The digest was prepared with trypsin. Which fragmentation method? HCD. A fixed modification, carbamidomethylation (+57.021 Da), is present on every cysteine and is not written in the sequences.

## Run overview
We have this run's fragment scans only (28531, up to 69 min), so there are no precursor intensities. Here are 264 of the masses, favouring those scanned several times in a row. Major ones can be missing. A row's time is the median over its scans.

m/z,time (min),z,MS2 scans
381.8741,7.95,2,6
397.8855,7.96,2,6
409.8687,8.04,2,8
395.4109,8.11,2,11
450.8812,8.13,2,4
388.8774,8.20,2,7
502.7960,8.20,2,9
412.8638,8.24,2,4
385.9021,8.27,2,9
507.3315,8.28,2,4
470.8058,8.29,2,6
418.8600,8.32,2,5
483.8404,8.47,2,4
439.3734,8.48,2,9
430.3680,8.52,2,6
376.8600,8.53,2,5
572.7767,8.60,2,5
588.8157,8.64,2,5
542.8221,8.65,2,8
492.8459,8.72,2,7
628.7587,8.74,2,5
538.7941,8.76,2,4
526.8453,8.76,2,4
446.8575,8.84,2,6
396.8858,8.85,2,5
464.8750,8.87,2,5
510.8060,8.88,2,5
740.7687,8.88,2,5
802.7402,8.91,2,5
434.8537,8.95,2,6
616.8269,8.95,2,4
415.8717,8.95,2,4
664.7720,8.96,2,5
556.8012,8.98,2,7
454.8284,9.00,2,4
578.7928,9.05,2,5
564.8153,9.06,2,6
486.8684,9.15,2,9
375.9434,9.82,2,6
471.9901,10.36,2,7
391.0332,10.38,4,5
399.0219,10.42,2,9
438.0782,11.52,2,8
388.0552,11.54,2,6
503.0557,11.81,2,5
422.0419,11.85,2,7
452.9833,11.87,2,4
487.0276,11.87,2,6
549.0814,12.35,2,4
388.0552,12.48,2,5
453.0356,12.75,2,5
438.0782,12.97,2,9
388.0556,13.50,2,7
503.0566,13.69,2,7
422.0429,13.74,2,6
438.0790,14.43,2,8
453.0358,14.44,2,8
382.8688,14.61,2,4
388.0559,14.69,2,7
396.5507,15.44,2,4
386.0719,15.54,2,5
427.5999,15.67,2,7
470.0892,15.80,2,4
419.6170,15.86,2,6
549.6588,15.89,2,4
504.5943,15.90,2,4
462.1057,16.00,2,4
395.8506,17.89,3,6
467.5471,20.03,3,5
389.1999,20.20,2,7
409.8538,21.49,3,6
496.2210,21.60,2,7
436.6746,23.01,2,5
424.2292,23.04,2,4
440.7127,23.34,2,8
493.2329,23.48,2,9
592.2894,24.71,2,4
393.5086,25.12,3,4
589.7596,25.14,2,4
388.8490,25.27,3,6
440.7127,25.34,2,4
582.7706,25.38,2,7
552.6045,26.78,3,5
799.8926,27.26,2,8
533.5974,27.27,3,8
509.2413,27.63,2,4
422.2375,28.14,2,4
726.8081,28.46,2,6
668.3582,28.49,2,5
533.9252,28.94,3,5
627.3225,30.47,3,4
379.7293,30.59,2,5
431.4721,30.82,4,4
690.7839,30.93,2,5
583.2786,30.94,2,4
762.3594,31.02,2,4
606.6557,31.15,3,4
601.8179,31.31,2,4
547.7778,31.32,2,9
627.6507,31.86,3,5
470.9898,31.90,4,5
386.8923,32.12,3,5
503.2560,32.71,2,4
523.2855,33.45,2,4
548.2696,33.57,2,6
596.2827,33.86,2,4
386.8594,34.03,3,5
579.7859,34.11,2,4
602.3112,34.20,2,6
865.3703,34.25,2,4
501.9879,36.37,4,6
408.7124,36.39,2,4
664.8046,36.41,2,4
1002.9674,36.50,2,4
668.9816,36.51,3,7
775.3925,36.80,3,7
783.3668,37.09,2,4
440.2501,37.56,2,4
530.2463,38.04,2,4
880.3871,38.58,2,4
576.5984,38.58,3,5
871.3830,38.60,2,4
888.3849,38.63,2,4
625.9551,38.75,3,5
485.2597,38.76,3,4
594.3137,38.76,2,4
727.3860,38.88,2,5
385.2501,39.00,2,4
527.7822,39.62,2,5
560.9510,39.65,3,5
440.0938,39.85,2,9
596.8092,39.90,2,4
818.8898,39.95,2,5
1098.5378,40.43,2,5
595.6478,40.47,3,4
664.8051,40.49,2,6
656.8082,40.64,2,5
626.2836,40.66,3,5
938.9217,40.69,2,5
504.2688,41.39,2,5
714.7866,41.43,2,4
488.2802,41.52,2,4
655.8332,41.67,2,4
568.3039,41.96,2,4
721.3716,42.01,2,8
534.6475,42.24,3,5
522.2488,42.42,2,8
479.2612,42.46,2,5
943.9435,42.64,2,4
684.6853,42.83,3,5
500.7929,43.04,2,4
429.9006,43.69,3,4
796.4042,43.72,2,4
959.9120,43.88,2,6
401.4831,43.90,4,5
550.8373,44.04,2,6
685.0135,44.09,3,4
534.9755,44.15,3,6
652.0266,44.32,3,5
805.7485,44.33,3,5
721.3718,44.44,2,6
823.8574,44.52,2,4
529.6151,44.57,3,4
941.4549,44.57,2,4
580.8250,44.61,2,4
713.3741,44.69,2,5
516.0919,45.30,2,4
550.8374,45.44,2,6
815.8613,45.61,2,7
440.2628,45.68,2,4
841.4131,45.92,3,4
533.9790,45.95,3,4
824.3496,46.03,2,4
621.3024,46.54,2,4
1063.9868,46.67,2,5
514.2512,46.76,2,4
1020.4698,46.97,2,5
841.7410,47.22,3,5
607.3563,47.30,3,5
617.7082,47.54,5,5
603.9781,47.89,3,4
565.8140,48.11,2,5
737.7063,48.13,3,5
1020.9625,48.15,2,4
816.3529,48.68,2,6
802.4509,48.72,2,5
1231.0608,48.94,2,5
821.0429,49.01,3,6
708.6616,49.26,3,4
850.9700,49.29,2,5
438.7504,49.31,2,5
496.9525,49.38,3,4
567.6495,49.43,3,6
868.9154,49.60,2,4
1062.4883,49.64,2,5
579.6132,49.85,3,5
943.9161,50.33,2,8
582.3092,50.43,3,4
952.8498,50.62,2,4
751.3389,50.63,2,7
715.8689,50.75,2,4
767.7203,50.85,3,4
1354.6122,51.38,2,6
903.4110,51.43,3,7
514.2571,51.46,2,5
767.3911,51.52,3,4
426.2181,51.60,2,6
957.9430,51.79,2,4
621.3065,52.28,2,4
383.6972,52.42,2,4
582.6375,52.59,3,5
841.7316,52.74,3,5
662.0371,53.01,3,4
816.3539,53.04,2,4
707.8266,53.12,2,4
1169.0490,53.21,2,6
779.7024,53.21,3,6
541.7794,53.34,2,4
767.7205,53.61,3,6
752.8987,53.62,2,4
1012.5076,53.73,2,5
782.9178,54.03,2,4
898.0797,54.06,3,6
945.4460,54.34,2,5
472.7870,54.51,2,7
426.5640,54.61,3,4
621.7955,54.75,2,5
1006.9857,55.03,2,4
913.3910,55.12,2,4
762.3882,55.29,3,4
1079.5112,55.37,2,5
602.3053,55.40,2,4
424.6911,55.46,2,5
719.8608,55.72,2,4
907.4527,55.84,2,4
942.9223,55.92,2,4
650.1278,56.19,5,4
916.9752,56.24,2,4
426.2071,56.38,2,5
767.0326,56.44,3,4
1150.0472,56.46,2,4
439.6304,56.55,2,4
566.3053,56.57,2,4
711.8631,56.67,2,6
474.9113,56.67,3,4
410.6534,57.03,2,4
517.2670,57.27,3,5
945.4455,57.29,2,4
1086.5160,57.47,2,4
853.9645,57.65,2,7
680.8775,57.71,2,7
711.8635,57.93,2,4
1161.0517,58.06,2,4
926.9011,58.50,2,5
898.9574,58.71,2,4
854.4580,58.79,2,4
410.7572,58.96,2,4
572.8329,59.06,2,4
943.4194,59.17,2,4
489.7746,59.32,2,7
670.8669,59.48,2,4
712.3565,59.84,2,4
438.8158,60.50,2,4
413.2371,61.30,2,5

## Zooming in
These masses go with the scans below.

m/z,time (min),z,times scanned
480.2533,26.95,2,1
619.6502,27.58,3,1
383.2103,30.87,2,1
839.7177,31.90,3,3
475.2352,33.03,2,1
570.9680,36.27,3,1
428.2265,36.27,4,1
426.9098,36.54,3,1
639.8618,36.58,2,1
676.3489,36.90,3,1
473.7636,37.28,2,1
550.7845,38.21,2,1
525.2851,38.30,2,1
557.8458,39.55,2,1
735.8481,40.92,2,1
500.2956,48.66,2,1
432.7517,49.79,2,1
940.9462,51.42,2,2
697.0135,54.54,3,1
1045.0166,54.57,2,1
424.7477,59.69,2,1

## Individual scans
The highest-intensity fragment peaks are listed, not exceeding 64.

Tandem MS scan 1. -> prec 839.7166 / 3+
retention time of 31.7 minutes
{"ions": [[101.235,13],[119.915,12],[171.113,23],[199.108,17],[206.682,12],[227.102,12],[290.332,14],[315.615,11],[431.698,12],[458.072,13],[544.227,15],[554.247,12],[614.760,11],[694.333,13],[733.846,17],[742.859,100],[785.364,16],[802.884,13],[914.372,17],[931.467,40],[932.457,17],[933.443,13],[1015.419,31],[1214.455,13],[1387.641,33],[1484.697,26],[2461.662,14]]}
Peak identities: 931.47 y(8), 1387.64 y(12), 694.33 y(12)++, 1484.70 y(13) +P, 742.86 y(13)++, 199.11 b(2) +TP, 544.23 b(5) +TEN(deam), 733.85 y(13)-H2O++, 914.37 b(9)-H2O, 1015.42 b(10)-H2O, 171.11 a(2), 227.10 internal PE, 554.25 internal PPEET
Peptide call: TPTEN(deam)GTTETPPEETPEKATEEK
Confidence: uncertain

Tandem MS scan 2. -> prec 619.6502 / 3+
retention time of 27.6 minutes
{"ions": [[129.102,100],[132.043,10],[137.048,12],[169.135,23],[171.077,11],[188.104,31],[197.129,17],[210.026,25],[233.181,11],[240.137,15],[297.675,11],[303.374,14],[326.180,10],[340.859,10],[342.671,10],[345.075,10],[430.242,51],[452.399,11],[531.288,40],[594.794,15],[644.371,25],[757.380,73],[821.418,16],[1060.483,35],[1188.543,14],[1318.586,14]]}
Peak identities: 430.24 y(4), 531.29 y(5) +T, 644.37 y(6) +I, 1060.48 y(10), 594.79 y(11)++ +K, 757.38 y(14)++ +PVE, 821.42 y(15)++ +K, 326.18 b(3)-H2O, 188.10 a(2), 169.14 internal PV-CO, 197.13 internal PV
Peptide call: NTKPVEKGDDEITPTGR
Confidence: probable

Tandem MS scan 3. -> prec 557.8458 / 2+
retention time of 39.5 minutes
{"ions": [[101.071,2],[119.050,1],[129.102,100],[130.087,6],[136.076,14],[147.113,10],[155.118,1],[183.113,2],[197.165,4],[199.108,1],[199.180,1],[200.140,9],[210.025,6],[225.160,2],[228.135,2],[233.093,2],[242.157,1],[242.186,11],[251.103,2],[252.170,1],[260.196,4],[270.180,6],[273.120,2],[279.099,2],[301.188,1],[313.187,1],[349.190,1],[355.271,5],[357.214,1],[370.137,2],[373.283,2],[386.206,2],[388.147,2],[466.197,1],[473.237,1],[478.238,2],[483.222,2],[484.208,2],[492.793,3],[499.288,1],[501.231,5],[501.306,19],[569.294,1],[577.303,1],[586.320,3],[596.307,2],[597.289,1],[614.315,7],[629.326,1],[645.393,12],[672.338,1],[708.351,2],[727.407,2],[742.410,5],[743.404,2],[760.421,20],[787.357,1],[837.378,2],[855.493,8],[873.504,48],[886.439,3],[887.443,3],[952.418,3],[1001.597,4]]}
Peak identities: 147.11 y(1) +K, 260.20 y(2) +I, 373.28 y(3) +L, 645.39 y(6) +GSQ, 760.42 y(7) +D, 873.50 y(8) +L, 1001.60 y(9) +K, 501.31 y(9)++, 242.19 b(2) +IK, 355.27 b(3) +L, 742.41 b(7), 855.49 b(8) +L, 129.10 y(1)-H2O, 130.09 y(1)-NH3, 492.79 y(9)-NH3++, 225.16 b(2)-NH3, 273.12 internal GSQ, 357.21 internal KLD, 386.21 internal GSQL, 388.15 internal DGSQ, 101.07 imm Q
Peptide call: IKLDGSQLIK
Confidence: secure

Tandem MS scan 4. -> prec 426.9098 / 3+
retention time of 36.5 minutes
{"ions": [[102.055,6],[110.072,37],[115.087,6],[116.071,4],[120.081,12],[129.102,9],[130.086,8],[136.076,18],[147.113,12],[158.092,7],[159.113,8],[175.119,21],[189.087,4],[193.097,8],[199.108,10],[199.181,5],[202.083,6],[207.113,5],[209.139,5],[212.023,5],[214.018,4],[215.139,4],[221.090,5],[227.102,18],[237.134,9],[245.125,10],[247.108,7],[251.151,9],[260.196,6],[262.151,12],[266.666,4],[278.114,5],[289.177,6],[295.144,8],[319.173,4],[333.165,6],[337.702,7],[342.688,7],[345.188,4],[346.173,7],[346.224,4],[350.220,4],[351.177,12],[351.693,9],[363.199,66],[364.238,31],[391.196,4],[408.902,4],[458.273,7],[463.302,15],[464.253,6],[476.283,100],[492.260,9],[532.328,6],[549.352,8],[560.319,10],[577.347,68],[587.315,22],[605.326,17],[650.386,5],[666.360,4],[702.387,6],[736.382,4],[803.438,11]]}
Peak identities: 175.12 y(1) +R, 262.15 y(2) +S, 363.20 y(3) +T, 476.28 y(4) +I, 605.33 y(5) +E, 351.69 y(6)++ +P, 364.24 b(3) +LLH, 463.30 b(4) +V, 577.35 b(5) +N, 289.18 b(5)++, 337.70 b(6)++ +P, 803.44 b(7) +E, 158.09 y(1)-NH3, 245.13 y(2)-NH3, 345.19 y(3)-H2O, 346.17 y(3)-NH3, 458.27 y(4)-H2O, 587.32 y(5)-H2O, 342.69 y(6)-H2O++, 346.22 b(3)-H2O, 560.32 b(5)-NH3, 199.18 a(2), 549.35 a(5), 189.09 internal TS, 199.11 internal PE-CO, 209.14 internal HV-CO, 215.14 internal IT, 227.10 internal PE, 237.13 internal HV, 251.15 internal LH, 350.22 internal LHV, 351.18 internal HVN, 102.06 imm E, 110.07 imm H
Peptide call: LLHVNPEITSR
Confidence: secure

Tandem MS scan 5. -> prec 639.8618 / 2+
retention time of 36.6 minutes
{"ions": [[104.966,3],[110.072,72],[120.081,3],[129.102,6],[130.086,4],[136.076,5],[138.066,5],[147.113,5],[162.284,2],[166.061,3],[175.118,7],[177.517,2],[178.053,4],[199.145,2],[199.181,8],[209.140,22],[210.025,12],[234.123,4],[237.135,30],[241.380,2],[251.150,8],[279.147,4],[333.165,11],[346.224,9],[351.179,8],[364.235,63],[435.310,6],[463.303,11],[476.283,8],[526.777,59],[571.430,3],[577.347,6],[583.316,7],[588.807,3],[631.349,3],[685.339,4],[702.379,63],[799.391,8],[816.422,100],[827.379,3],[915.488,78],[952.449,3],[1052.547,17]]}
The same neutral mass as scan 4, at another charge and at about the same time. The peaks in common include scan 4's b(3), b(4), b(5), y(1) and y(4).
Peak identities: 175.12 y(1) +R, 476.28 y(4) +ITS, 702.38 y(6) +PE, 816.42 y(7) +N, 915.49 y(8) +V, 1052.55 y(9) +H, 526.78 y(9)++, 583.32 y(10)++ +L, 364.24 b(3) +LLH, 463.30 b(4) +V, 577.35 b(5) +N, 799.39 y(7)-NH3, 346.22 b(3)-H2O, 199.18 a(2), 435.31 a(4), 631.35 precursor-NH3++, 209.14 internal HV-CO, 237.14 internal HV, 251.15 internal LH, 351.18 internal HVN, 110.07 imm H
Peptide call: LLHVNPEITSR
Confidence: secure

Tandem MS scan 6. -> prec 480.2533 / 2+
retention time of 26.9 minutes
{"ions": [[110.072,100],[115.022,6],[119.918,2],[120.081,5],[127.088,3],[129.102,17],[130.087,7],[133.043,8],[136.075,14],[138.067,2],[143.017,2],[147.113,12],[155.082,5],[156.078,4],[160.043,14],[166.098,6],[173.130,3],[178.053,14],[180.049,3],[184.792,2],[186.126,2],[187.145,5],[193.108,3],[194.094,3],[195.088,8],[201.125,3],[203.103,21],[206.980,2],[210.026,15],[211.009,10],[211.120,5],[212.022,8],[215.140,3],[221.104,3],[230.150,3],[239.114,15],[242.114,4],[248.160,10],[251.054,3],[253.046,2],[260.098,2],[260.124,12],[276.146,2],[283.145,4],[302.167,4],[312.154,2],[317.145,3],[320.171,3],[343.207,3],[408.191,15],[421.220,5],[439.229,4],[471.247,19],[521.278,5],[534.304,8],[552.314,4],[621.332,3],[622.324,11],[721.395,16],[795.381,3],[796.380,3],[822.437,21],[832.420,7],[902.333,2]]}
Peak identities: 147.11 y(1) +K, 248.16 y(2) +T, 408.19 y(3) +C, 521.28 y(4) +L, 622.32 y(5) +T, 721.40 y(6) +V, 822.44 y(7) +T, 239.11 b(2) +HT, 439.23 b(4) +VT, 552.31 b(5) +L, 129.10 y(1)-H2O, 130.09 y(1)-NH3, 230.15 y(2)-H2O, 221.10 b(2)-H2O, 320.17 b(3)-H2O, 421.22 b(4)-H2O, 534.30 b(5)-H2O, 795.38 b(7)-H2O, 211.12 a(2), 471.25 precursor-H2O++, 173.13 internal TV-CO, 187.15 internal TL-CO, 201.13 internal TV, 215.14 internal TL, 110.07 imm H, 133.04 imm C(cam)
Peptide call: HTVTLCTK
Confidence: secure

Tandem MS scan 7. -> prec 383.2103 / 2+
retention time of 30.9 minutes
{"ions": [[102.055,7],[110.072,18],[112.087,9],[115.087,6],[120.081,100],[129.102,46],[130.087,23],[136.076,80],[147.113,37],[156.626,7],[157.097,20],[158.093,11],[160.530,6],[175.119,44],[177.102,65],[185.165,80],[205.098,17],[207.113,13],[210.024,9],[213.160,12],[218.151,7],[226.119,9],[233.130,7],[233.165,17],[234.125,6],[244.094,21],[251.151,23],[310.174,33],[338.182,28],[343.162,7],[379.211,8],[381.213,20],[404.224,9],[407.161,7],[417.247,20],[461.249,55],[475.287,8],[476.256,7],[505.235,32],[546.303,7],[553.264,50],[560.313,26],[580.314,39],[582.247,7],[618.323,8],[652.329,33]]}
Peak identities: 147.11 y(1) +K, 310.17 y(2) +Y, 381.21 y(3) +A, 553.26 y(5) +GD, 652.33 y(6) +V, 213.16 b(2) +LV, 129.10 y(1)-H2O, 130.09 y(1)-NH3, 185.17 a(2), 244.09 internal GDA, 343.16 internal VGDA, 136.08 imm Y
Peptide call: LVGDAYK
Confidence: probable

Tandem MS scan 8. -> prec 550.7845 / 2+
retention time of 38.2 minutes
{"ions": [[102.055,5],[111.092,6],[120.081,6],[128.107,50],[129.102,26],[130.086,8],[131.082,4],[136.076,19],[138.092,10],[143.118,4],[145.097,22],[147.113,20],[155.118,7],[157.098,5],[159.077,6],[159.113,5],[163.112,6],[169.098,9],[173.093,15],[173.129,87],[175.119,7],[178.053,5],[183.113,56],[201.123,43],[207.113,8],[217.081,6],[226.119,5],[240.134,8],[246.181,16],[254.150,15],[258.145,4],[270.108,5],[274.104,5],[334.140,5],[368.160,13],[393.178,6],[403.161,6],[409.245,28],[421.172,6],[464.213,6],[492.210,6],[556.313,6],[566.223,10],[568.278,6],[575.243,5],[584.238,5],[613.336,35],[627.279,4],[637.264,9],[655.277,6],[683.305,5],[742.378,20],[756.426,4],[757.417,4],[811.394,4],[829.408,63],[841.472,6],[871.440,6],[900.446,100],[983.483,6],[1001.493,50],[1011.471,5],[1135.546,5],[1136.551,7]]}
Peak identities: 147.11 y(1) +K, 246.18 y(2) +V, 409.25 y(3) +Y, 556.31 y(4) +F, 613.34 y(5) +G, 742.38 y(6) +E, 829.41 y(7) +S, 900.45 y(8) +A, 1001.49 y(9) +T, 201.12 b(2) +VT, 129.10 y(1)-H2O, 130.09 y(1)-NH3, 811.39 y(7)-H2O, 983.48 y(9)-H2O, 183.11 b(2)-H2O, 254.15 b(3)-H2O, 173.13 a(2), 131.08 internal AS-CO, 145.10 internal TA-CO, 159.08 internal AS, 173.09 internal TA, 217.08 internal SE, 274.10 internal SEG, 334.14 internal EGF, 368.16 internal GFY, 421.17 internal SEGF, 102.06 imm E, 120.08 imm F, 136.08 imm Y
Peptide call: VTASEGFYVK
Confidence: secure

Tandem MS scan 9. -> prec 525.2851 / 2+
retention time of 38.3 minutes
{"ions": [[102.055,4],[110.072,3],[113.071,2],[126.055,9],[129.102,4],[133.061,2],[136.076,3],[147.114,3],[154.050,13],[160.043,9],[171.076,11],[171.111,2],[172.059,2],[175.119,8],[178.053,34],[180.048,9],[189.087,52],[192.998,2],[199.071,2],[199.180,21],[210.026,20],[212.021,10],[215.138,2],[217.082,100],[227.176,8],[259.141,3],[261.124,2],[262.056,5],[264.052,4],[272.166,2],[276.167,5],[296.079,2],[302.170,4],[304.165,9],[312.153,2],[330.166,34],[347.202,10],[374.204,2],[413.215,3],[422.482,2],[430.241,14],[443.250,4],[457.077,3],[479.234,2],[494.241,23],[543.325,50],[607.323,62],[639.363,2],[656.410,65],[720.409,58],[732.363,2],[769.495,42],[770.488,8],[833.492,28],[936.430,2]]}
Peak identities: 175.12 y(1) +R, 276.17 y(2) +T, 347.20 y(3) +A, 494.24 y(4) +M(ox), 607.32 y(5) +I, 304.17 y(5)++, 720.41 y(6) +I, 833.49 y(7) +I, 217.08 b(2) +SE, 330.17 b(3) +I, 443.25 b(4) +I, 259.14 y(2)-NH3, 430.24 y(4)-CH4SO, 543.33 y(5)-CH4SO, 272.17 y(5)-CH4SO++, 656.41 y(6)-CH4SO, 769.50 y(7)-CH4SO, 199.07 b(2)-H2O, 312.15 b(3)-H2O, 189.09 a(2), 302.17 a(3), 199.18 internal II-CO, 227.18 internal II, 102.06 imm E
Peptide call: SEIIIM(ox)ATR
Confidence: secure

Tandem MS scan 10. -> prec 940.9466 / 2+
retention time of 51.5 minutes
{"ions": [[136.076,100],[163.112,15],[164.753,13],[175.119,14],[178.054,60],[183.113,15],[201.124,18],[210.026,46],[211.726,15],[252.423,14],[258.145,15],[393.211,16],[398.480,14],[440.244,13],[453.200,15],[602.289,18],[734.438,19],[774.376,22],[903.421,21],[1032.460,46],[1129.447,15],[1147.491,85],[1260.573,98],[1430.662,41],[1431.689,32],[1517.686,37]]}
Peak identities: 175.12 y(1) +R, 602.29 y(4) +YTY, 774.38 y(6) +TA, 903.42 y(7) +E, 1032.46 y(8) +E, 1147.49 y(9) +D, 1260.57 y(10) +L, 1430.66 y(12) +GL, 1517.69 y(13) +S, 201.12 b(2) +VT, 183.11 b(2)-H2O, 258.15 internal SGL, 136.08 imm Y
Peptide call: VTYSGLLDEETAYTYR
Confidence: secure

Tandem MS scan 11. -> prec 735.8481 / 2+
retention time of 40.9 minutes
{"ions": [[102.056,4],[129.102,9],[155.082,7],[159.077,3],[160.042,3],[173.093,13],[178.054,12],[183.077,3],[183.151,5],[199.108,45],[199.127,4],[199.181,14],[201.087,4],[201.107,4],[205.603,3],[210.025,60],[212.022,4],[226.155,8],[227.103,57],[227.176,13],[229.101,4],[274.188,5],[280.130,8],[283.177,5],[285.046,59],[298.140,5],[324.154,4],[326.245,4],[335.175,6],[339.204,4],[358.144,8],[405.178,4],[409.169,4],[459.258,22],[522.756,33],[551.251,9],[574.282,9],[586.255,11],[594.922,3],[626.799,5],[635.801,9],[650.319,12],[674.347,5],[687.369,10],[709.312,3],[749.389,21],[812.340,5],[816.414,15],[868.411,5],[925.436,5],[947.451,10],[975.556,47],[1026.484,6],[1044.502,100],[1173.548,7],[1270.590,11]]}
Peak identities: 459.26 y(5), 574.28 y(6) +D, 687.37 y(7) +L, 816.41 y(8) +E, 947.45 y(9) +M, 1044.50 y(10) +P, 522.76 y(10)++, 1173.55 y(11) +E, 1270.59 y(12) +P, 635.80 y(12)++, 201.09 b(2) +EA, 298.14 b(3) +P, 159.08 y(2)-H2O, 1026.48 y(10)-H2O, 626.80 y(12)-H2O++, 183.08 b(2)-H2O, 280.13 b(3)-H2O, 409.17 b(4)-H2O, 102.06 a(1), 173.09 a(2), 283.18 internal GPK, 324.15 internal PEP, 358.14 internal EPM, 586.26 internal PMELD
Peptide call: EAPEPMELDGPKGT
Confidence: probable

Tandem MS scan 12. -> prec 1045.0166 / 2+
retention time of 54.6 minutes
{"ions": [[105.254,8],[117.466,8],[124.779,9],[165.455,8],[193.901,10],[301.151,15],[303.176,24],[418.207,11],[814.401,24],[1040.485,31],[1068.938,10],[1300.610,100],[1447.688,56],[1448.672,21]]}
Peak identities: 303.18 y(2) +QR, 418.21 y(3) +D, 814.40 y(7), 1040.49 y(9) +PE, 1300.61 y(11) +PY, 1447.69 y(12) +F, 301.15 internal TAQ
Peptide call: LETAQVFPYPEPLADDQR
Confidence: probable

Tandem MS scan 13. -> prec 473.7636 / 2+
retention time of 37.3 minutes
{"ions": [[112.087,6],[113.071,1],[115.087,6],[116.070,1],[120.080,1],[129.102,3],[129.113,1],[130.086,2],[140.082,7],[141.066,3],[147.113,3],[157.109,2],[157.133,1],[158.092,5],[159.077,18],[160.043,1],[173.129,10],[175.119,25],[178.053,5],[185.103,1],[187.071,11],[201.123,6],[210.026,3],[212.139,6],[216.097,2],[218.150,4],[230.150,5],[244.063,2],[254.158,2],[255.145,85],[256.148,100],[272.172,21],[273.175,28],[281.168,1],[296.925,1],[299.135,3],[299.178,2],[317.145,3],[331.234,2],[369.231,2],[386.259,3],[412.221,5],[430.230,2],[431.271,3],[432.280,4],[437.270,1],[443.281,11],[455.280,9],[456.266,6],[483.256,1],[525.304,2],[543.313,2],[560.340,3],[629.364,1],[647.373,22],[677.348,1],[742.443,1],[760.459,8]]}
Peak identities: 147.11 y(1) +K, 218.15 y(2) +A, 331.23 y(3) +I, 432.28 y(4) +T, 560.34 y(5) +Q, 647.37 y(6) +S, 760.46 y(7) +L, 187.07 b(2) +DA, 129.10 y(1)-H2O, 130.09 y(1)-NH3, 201.12 y(2)-NH3, 543.31 y(5)-NH3, 629.36 y(6)-H2O, 742.44 y(7)-H2O, 159.08 a(2)
Peptide call: DALSQTIAK
Confidence: secure

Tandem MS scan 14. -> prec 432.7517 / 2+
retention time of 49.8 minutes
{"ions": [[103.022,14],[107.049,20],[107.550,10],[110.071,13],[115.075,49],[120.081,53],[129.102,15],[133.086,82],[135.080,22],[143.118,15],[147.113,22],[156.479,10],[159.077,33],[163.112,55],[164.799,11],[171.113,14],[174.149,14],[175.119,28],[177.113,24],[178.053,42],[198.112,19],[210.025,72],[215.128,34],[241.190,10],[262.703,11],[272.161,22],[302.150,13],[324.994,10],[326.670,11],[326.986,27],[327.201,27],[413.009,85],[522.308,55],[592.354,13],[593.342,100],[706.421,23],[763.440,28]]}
Peak identities: 175.12 y(1) +R, 522.31 y(4) +SLF, 593.34 y(5) +A, 706.42 y(6) +L, 763.44 y(7) +G, 159.08 b(2) +TG, 272.16 b(3) +L, 120.08 imm F
Peptide call: TGLASLFR
Confidence: secure

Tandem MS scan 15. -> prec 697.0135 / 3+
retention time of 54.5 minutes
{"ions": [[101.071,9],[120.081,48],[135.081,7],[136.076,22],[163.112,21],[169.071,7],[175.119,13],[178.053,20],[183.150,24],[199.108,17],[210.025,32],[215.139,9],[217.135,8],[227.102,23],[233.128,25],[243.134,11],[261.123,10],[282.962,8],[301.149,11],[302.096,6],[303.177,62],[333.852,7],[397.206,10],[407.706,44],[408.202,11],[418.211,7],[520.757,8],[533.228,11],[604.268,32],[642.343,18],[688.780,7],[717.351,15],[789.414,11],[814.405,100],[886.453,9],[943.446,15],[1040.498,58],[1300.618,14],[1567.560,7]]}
The same neutral mass as scan 12, in a different charge state and at about the same time. Recurring here: scan 12's y(2), y(7), y(9) and y(11).
Peak identities: 175.12 y(1) +R, 303.18 y(2) +Q, 533.23 y(4) +DD, 604.27 y(5) +A, 717.35 y(6) +L, 814.41 y(7) +P, 407.71 y(7)++, 943.45 y(8) +E, 1040.50 y(9) +P, 520.76 y(9)++, 1300.62 y(11) +PY, 243.13 b(2) +LE, 642.34 b(6), 789.41 b(7) +F, 397.21 b(4)-H2O, 215.14 a(2), 199.11 internal PE-CO, 227.10 internal PE, 233.13 internal PY-CO, 261.12 internal PY, 301.15 internal TAQ, 302.10 internal ADD, 101.07 imm Q, 120.08 imm F, 136.08 imm Y
Peptide call: LETAQVFPYPEPLADDQR
Confidence: secure

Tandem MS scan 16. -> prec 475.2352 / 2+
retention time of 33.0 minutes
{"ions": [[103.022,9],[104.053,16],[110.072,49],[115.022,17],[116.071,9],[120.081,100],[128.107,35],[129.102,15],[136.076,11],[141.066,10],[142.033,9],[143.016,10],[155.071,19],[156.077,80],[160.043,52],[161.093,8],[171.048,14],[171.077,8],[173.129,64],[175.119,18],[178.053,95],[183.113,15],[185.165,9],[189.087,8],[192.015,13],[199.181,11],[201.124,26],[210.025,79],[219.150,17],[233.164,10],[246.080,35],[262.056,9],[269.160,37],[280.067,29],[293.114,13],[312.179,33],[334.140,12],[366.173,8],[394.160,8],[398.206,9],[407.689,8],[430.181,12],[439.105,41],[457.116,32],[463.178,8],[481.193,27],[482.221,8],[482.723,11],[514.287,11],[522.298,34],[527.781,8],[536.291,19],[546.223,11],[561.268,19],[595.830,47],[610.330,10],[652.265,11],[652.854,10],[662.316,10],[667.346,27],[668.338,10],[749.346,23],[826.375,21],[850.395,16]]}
Peak identities: 156.08 y(1) +H, 269.16 y(2) +I, 398.21 y(3) +E, 561.27 y(4) +Y, 662.32 y(5) +T, 749.35 y(6) +S, 850.40 y(7) +T, 201.12 b(2) +VT, 366.17 y(6)-H2O++, 183.11 b(2)-H2O, 173.13 a(2), 394.16 internal TYE, 481.19 internal STYE, 110.07 imm H, 136.08 imm Y
Peptide call: VTSTYEIH
Confidence: secure

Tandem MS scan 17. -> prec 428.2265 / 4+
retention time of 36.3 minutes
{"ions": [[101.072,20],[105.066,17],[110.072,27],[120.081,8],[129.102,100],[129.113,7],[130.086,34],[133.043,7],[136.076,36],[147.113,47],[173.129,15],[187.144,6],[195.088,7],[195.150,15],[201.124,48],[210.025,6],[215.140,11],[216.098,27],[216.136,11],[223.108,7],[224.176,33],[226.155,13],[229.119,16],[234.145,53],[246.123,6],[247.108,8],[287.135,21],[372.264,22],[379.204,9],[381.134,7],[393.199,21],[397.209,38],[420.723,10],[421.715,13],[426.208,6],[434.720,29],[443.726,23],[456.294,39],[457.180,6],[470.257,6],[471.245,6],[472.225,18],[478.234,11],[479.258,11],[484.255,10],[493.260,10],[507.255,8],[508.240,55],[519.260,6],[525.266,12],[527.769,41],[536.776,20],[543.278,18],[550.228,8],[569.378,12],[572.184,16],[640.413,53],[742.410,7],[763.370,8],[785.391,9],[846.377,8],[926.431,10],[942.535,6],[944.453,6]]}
Peak identities: 147.11 y(1) +K, 234.15 y(2) +S, 397.21 y(3) +Y, 525.27 y(4) +Q, 478.23 b(4), 785.39 b(7) +IGH, 393.20 b(7)++, 443.73 b(8)++ +T, 493.26 b(9)++ +V, 536.78 b(10)++ +S, 129.10 y(1)-H2O, 130.09 y(1)-NH3, 216.14 y(2)-H2O, 379.20 y(3)-H2O, 507.26 y(4)-H2O, 508.24 y(4)-NH3, 434.72 b(8)-H2O++, 484.26 b(9)-H2O++, 527.77 b(10)-H2O++, 173.13 internal TV-CO, 195.09 internal GH, 201.12 internal TV, 229.12 internal DI, 101.07 imm Q, 110.07 imm H, 136.08 imm Y
Peptide call: KYADIGHTVSLQYSK
Confidence: secure

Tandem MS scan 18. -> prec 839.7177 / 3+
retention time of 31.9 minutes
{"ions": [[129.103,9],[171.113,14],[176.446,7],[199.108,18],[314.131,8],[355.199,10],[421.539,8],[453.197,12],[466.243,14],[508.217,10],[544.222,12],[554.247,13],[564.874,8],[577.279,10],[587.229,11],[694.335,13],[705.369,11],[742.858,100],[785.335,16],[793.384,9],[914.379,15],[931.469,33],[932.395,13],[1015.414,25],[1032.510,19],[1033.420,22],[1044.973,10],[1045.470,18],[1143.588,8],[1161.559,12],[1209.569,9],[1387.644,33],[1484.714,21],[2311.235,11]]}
Peak identities: 577.28 y(5), 705.37 y(6) +K, 931.47 y(8) +PE, 466.24 y(8)++, 1032.51 y(9) +T, 1161.56 y(10) +E, 1387.64 y(12) +PE, 694.34 y(12)++, 1484.71 y(13) +P, 742.86 y(13)++, 793.38 y(14)++ +T, 1044.97 y(19)++, 199.11 b(2) +TP, 544.22 b(5) +TEN(deam), 932.40 b(9), 1033.42 b(10) +T, 129.10 y(1)-H2O, 785.34 b(8)-H2O, 914.38 b(9)-H2O, 1015.41 b(10)-H2O, 171.11 a(2), 355.20 internal PEK, 453.20 internal PPEE, 554.25 internal PPEET, 1045.47 y(19)++ iso1
Peptide call: TPTEN(deam)GTTETPPEETPEKATEEK
Confidence: secure

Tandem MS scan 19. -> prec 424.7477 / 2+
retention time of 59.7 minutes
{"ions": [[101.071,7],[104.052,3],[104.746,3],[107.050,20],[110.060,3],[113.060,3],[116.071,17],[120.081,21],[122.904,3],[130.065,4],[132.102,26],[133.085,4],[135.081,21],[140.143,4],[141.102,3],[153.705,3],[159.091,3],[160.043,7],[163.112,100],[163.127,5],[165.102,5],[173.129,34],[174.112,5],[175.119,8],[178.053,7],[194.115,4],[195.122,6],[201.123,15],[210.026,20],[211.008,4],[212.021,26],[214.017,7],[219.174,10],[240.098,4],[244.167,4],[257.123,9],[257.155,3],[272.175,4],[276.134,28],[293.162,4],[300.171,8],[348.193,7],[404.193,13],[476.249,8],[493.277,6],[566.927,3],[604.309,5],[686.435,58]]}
Peak identities: nothing assigned
Peptide call: unidentified

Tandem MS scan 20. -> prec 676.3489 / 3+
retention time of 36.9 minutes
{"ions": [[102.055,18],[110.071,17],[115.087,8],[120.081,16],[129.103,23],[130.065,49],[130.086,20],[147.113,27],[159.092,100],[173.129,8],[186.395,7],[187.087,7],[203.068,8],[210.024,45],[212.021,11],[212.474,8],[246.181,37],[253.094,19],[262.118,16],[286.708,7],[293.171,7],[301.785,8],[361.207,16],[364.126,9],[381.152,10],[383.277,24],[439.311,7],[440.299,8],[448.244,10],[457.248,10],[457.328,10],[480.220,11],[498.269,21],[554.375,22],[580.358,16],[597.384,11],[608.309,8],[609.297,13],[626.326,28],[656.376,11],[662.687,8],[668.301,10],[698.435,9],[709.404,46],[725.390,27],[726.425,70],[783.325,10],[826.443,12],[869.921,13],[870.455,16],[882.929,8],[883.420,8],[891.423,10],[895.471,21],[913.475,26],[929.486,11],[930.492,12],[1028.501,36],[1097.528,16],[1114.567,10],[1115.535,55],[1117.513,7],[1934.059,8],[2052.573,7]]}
Peak identities: 147.11 y(1) +K, 246.18 y(2) +V, 361.21 y(3) +D, 498.27 y(4) +H, 626.33 y(5) +Q, 725.39 y(6) +V, 826.44 y(7) +T, 913.48 y(8) +S, 1028.50 y(9) +D, 1115.54 y(10) +S, 383.28 b(3) +RLI, 440.30 b(4) +G, 597.38 b(5) +R(cit), 726.43 b(6) +E, 1114.57 b(9) +WSD, 129.10 y(1)-H2O, 130.09 y(1)-NH3, 608.31 y(5)-H2O, 609.30 y(5)-NH3, 580.36 b(5)-NH3, 709.40 b(6)-NH3, 895.47 b(7)-NH3, 448.24 b(7)-NH3++, 1097.53 b(9)-NH3, 698.44 a(6), 203.07 internal SD, 253.09 internal HD, 381.15 internal QHD, 480.22 internal VQHD, 102.06 imm E, 110.07 imm H, 159.09 imm W
Peptide call: RLIGR(cit)EWSDSTVQHDVK
Confidence: probable

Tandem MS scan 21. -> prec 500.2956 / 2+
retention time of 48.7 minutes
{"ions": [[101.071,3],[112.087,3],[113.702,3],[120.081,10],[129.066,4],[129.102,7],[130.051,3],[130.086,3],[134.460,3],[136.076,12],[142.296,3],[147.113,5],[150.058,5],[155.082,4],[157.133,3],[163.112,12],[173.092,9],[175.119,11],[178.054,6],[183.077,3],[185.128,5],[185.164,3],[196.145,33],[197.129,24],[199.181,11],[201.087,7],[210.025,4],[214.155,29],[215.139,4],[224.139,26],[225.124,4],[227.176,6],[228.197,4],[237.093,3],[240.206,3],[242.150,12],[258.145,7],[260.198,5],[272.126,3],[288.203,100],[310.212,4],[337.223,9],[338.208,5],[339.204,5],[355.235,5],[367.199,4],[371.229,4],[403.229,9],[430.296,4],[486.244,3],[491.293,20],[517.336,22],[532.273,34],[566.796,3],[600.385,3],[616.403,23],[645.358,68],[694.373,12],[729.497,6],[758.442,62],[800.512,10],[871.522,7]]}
Peak identities: 175.12 y(1) +R, 288.20 y(2) +L, 403.23 y(3) +D, 532.27 y(4) +E, 645.36 y(5) +L, 758.44 y(6) +I, 871.52 y(7) +L, 242.15 b(2) +QL, 355.24 b(3) +I, 224.14 b(2)-H2O, 225.12 b(2)-NH3, 337.22 b(3)-H2O, 338.21 b(3)-NH3, 694.37 b(6)-H2O, 101.07 a(1), 214.16 a(2), 491.29 precursor-H2O++, 199.18 internal LI-CO, 227.18 internal LI, 112.09 imm R-NH3
Peptide call: QLILEDLR
Confidence: secure

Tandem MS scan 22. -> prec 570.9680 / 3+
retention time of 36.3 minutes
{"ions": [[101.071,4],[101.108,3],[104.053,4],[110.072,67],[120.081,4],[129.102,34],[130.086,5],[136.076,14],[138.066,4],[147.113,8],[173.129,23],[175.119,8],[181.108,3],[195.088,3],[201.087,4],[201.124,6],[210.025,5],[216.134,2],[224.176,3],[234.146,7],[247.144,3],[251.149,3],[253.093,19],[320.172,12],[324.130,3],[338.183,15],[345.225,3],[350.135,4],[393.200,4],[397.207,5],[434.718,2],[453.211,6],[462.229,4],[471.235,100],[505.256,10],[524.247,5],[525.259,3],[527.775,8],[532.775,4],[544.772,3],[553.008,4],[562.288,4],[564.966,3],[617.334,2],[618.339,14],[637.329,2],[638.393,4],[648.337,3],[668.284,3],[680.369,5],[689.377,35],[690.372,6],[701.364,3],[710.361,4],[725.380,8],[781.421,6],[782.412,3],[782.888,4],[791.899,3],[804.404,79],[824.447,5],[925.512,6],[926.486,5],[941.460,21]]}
Peak identities: 147.11 y(1) +K, 234.15 y(2) +S, 397.21 y(3) +Y, 525.26 y(4) +Q, 725.38 y(6) +SL, 824.45 y(7) +V, 925.51 y(8) +T, 648.34 b(6), 393.20 b(7)++ +H, 129.10 y(1)-H2O, 130.09 y(1)-NH3, 216.13 y(2)-H2O, 701.36 y(13)-NH3++, 782.89 y(14)-NH3++, 434.72 b(8)-H2O++, 527.78 b(10)-H2O++, 101.11 a(1), 564.97 precursor-NH3+++, 320.17 internal HTV-H2O, 338.18 internal HTV, 350.14 internal YAD, 101.07 imm Q, 110.07 imm H, 136.08 imm Y
Peptide call: KYADIGHTVSLQYSK as its M+1 isotope
Confidence: probable

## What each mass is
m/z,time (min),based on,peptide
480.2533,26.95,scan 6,HTVTLCTK
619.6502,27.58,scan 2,NTKPVEKGDDEITPTGR
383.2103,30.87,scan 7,LVGDAYK
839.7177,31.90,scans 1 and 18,TPTEN(deam)GTTETPPEETPEKATEEK
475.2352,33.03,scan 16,VTSTYEIH
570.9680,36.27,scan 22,KYADIGHTVSLQYSK as its M+1 isotope
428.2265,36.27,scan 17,KYADIGHTVSLQYSK
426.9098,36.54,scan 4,LLHVNPEITSR
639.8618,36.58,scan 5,LLHVNPEITSR
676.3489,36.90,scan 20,RLIGR(cit)EWSDSTVQHDVK
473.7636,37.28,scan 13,DALSQTIAK
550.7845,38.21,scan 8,VTASEGFYVK
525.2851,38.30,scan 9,SEIIIM(ox)ATR
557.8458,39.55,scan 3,IKLDGSQLIK
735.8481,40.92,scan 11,EAPEPMELDGPKGT
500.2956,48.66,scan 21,QLILEDLR
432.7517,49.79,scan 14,TGLASLFR
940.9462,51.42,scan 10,VTYSGLLDEETAYTYR
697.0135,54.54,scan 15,LETAQVFPYPEPLADDQR
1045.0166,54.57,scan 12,LETAQVFPYPEPLADDQR
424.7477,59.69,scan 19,not assigned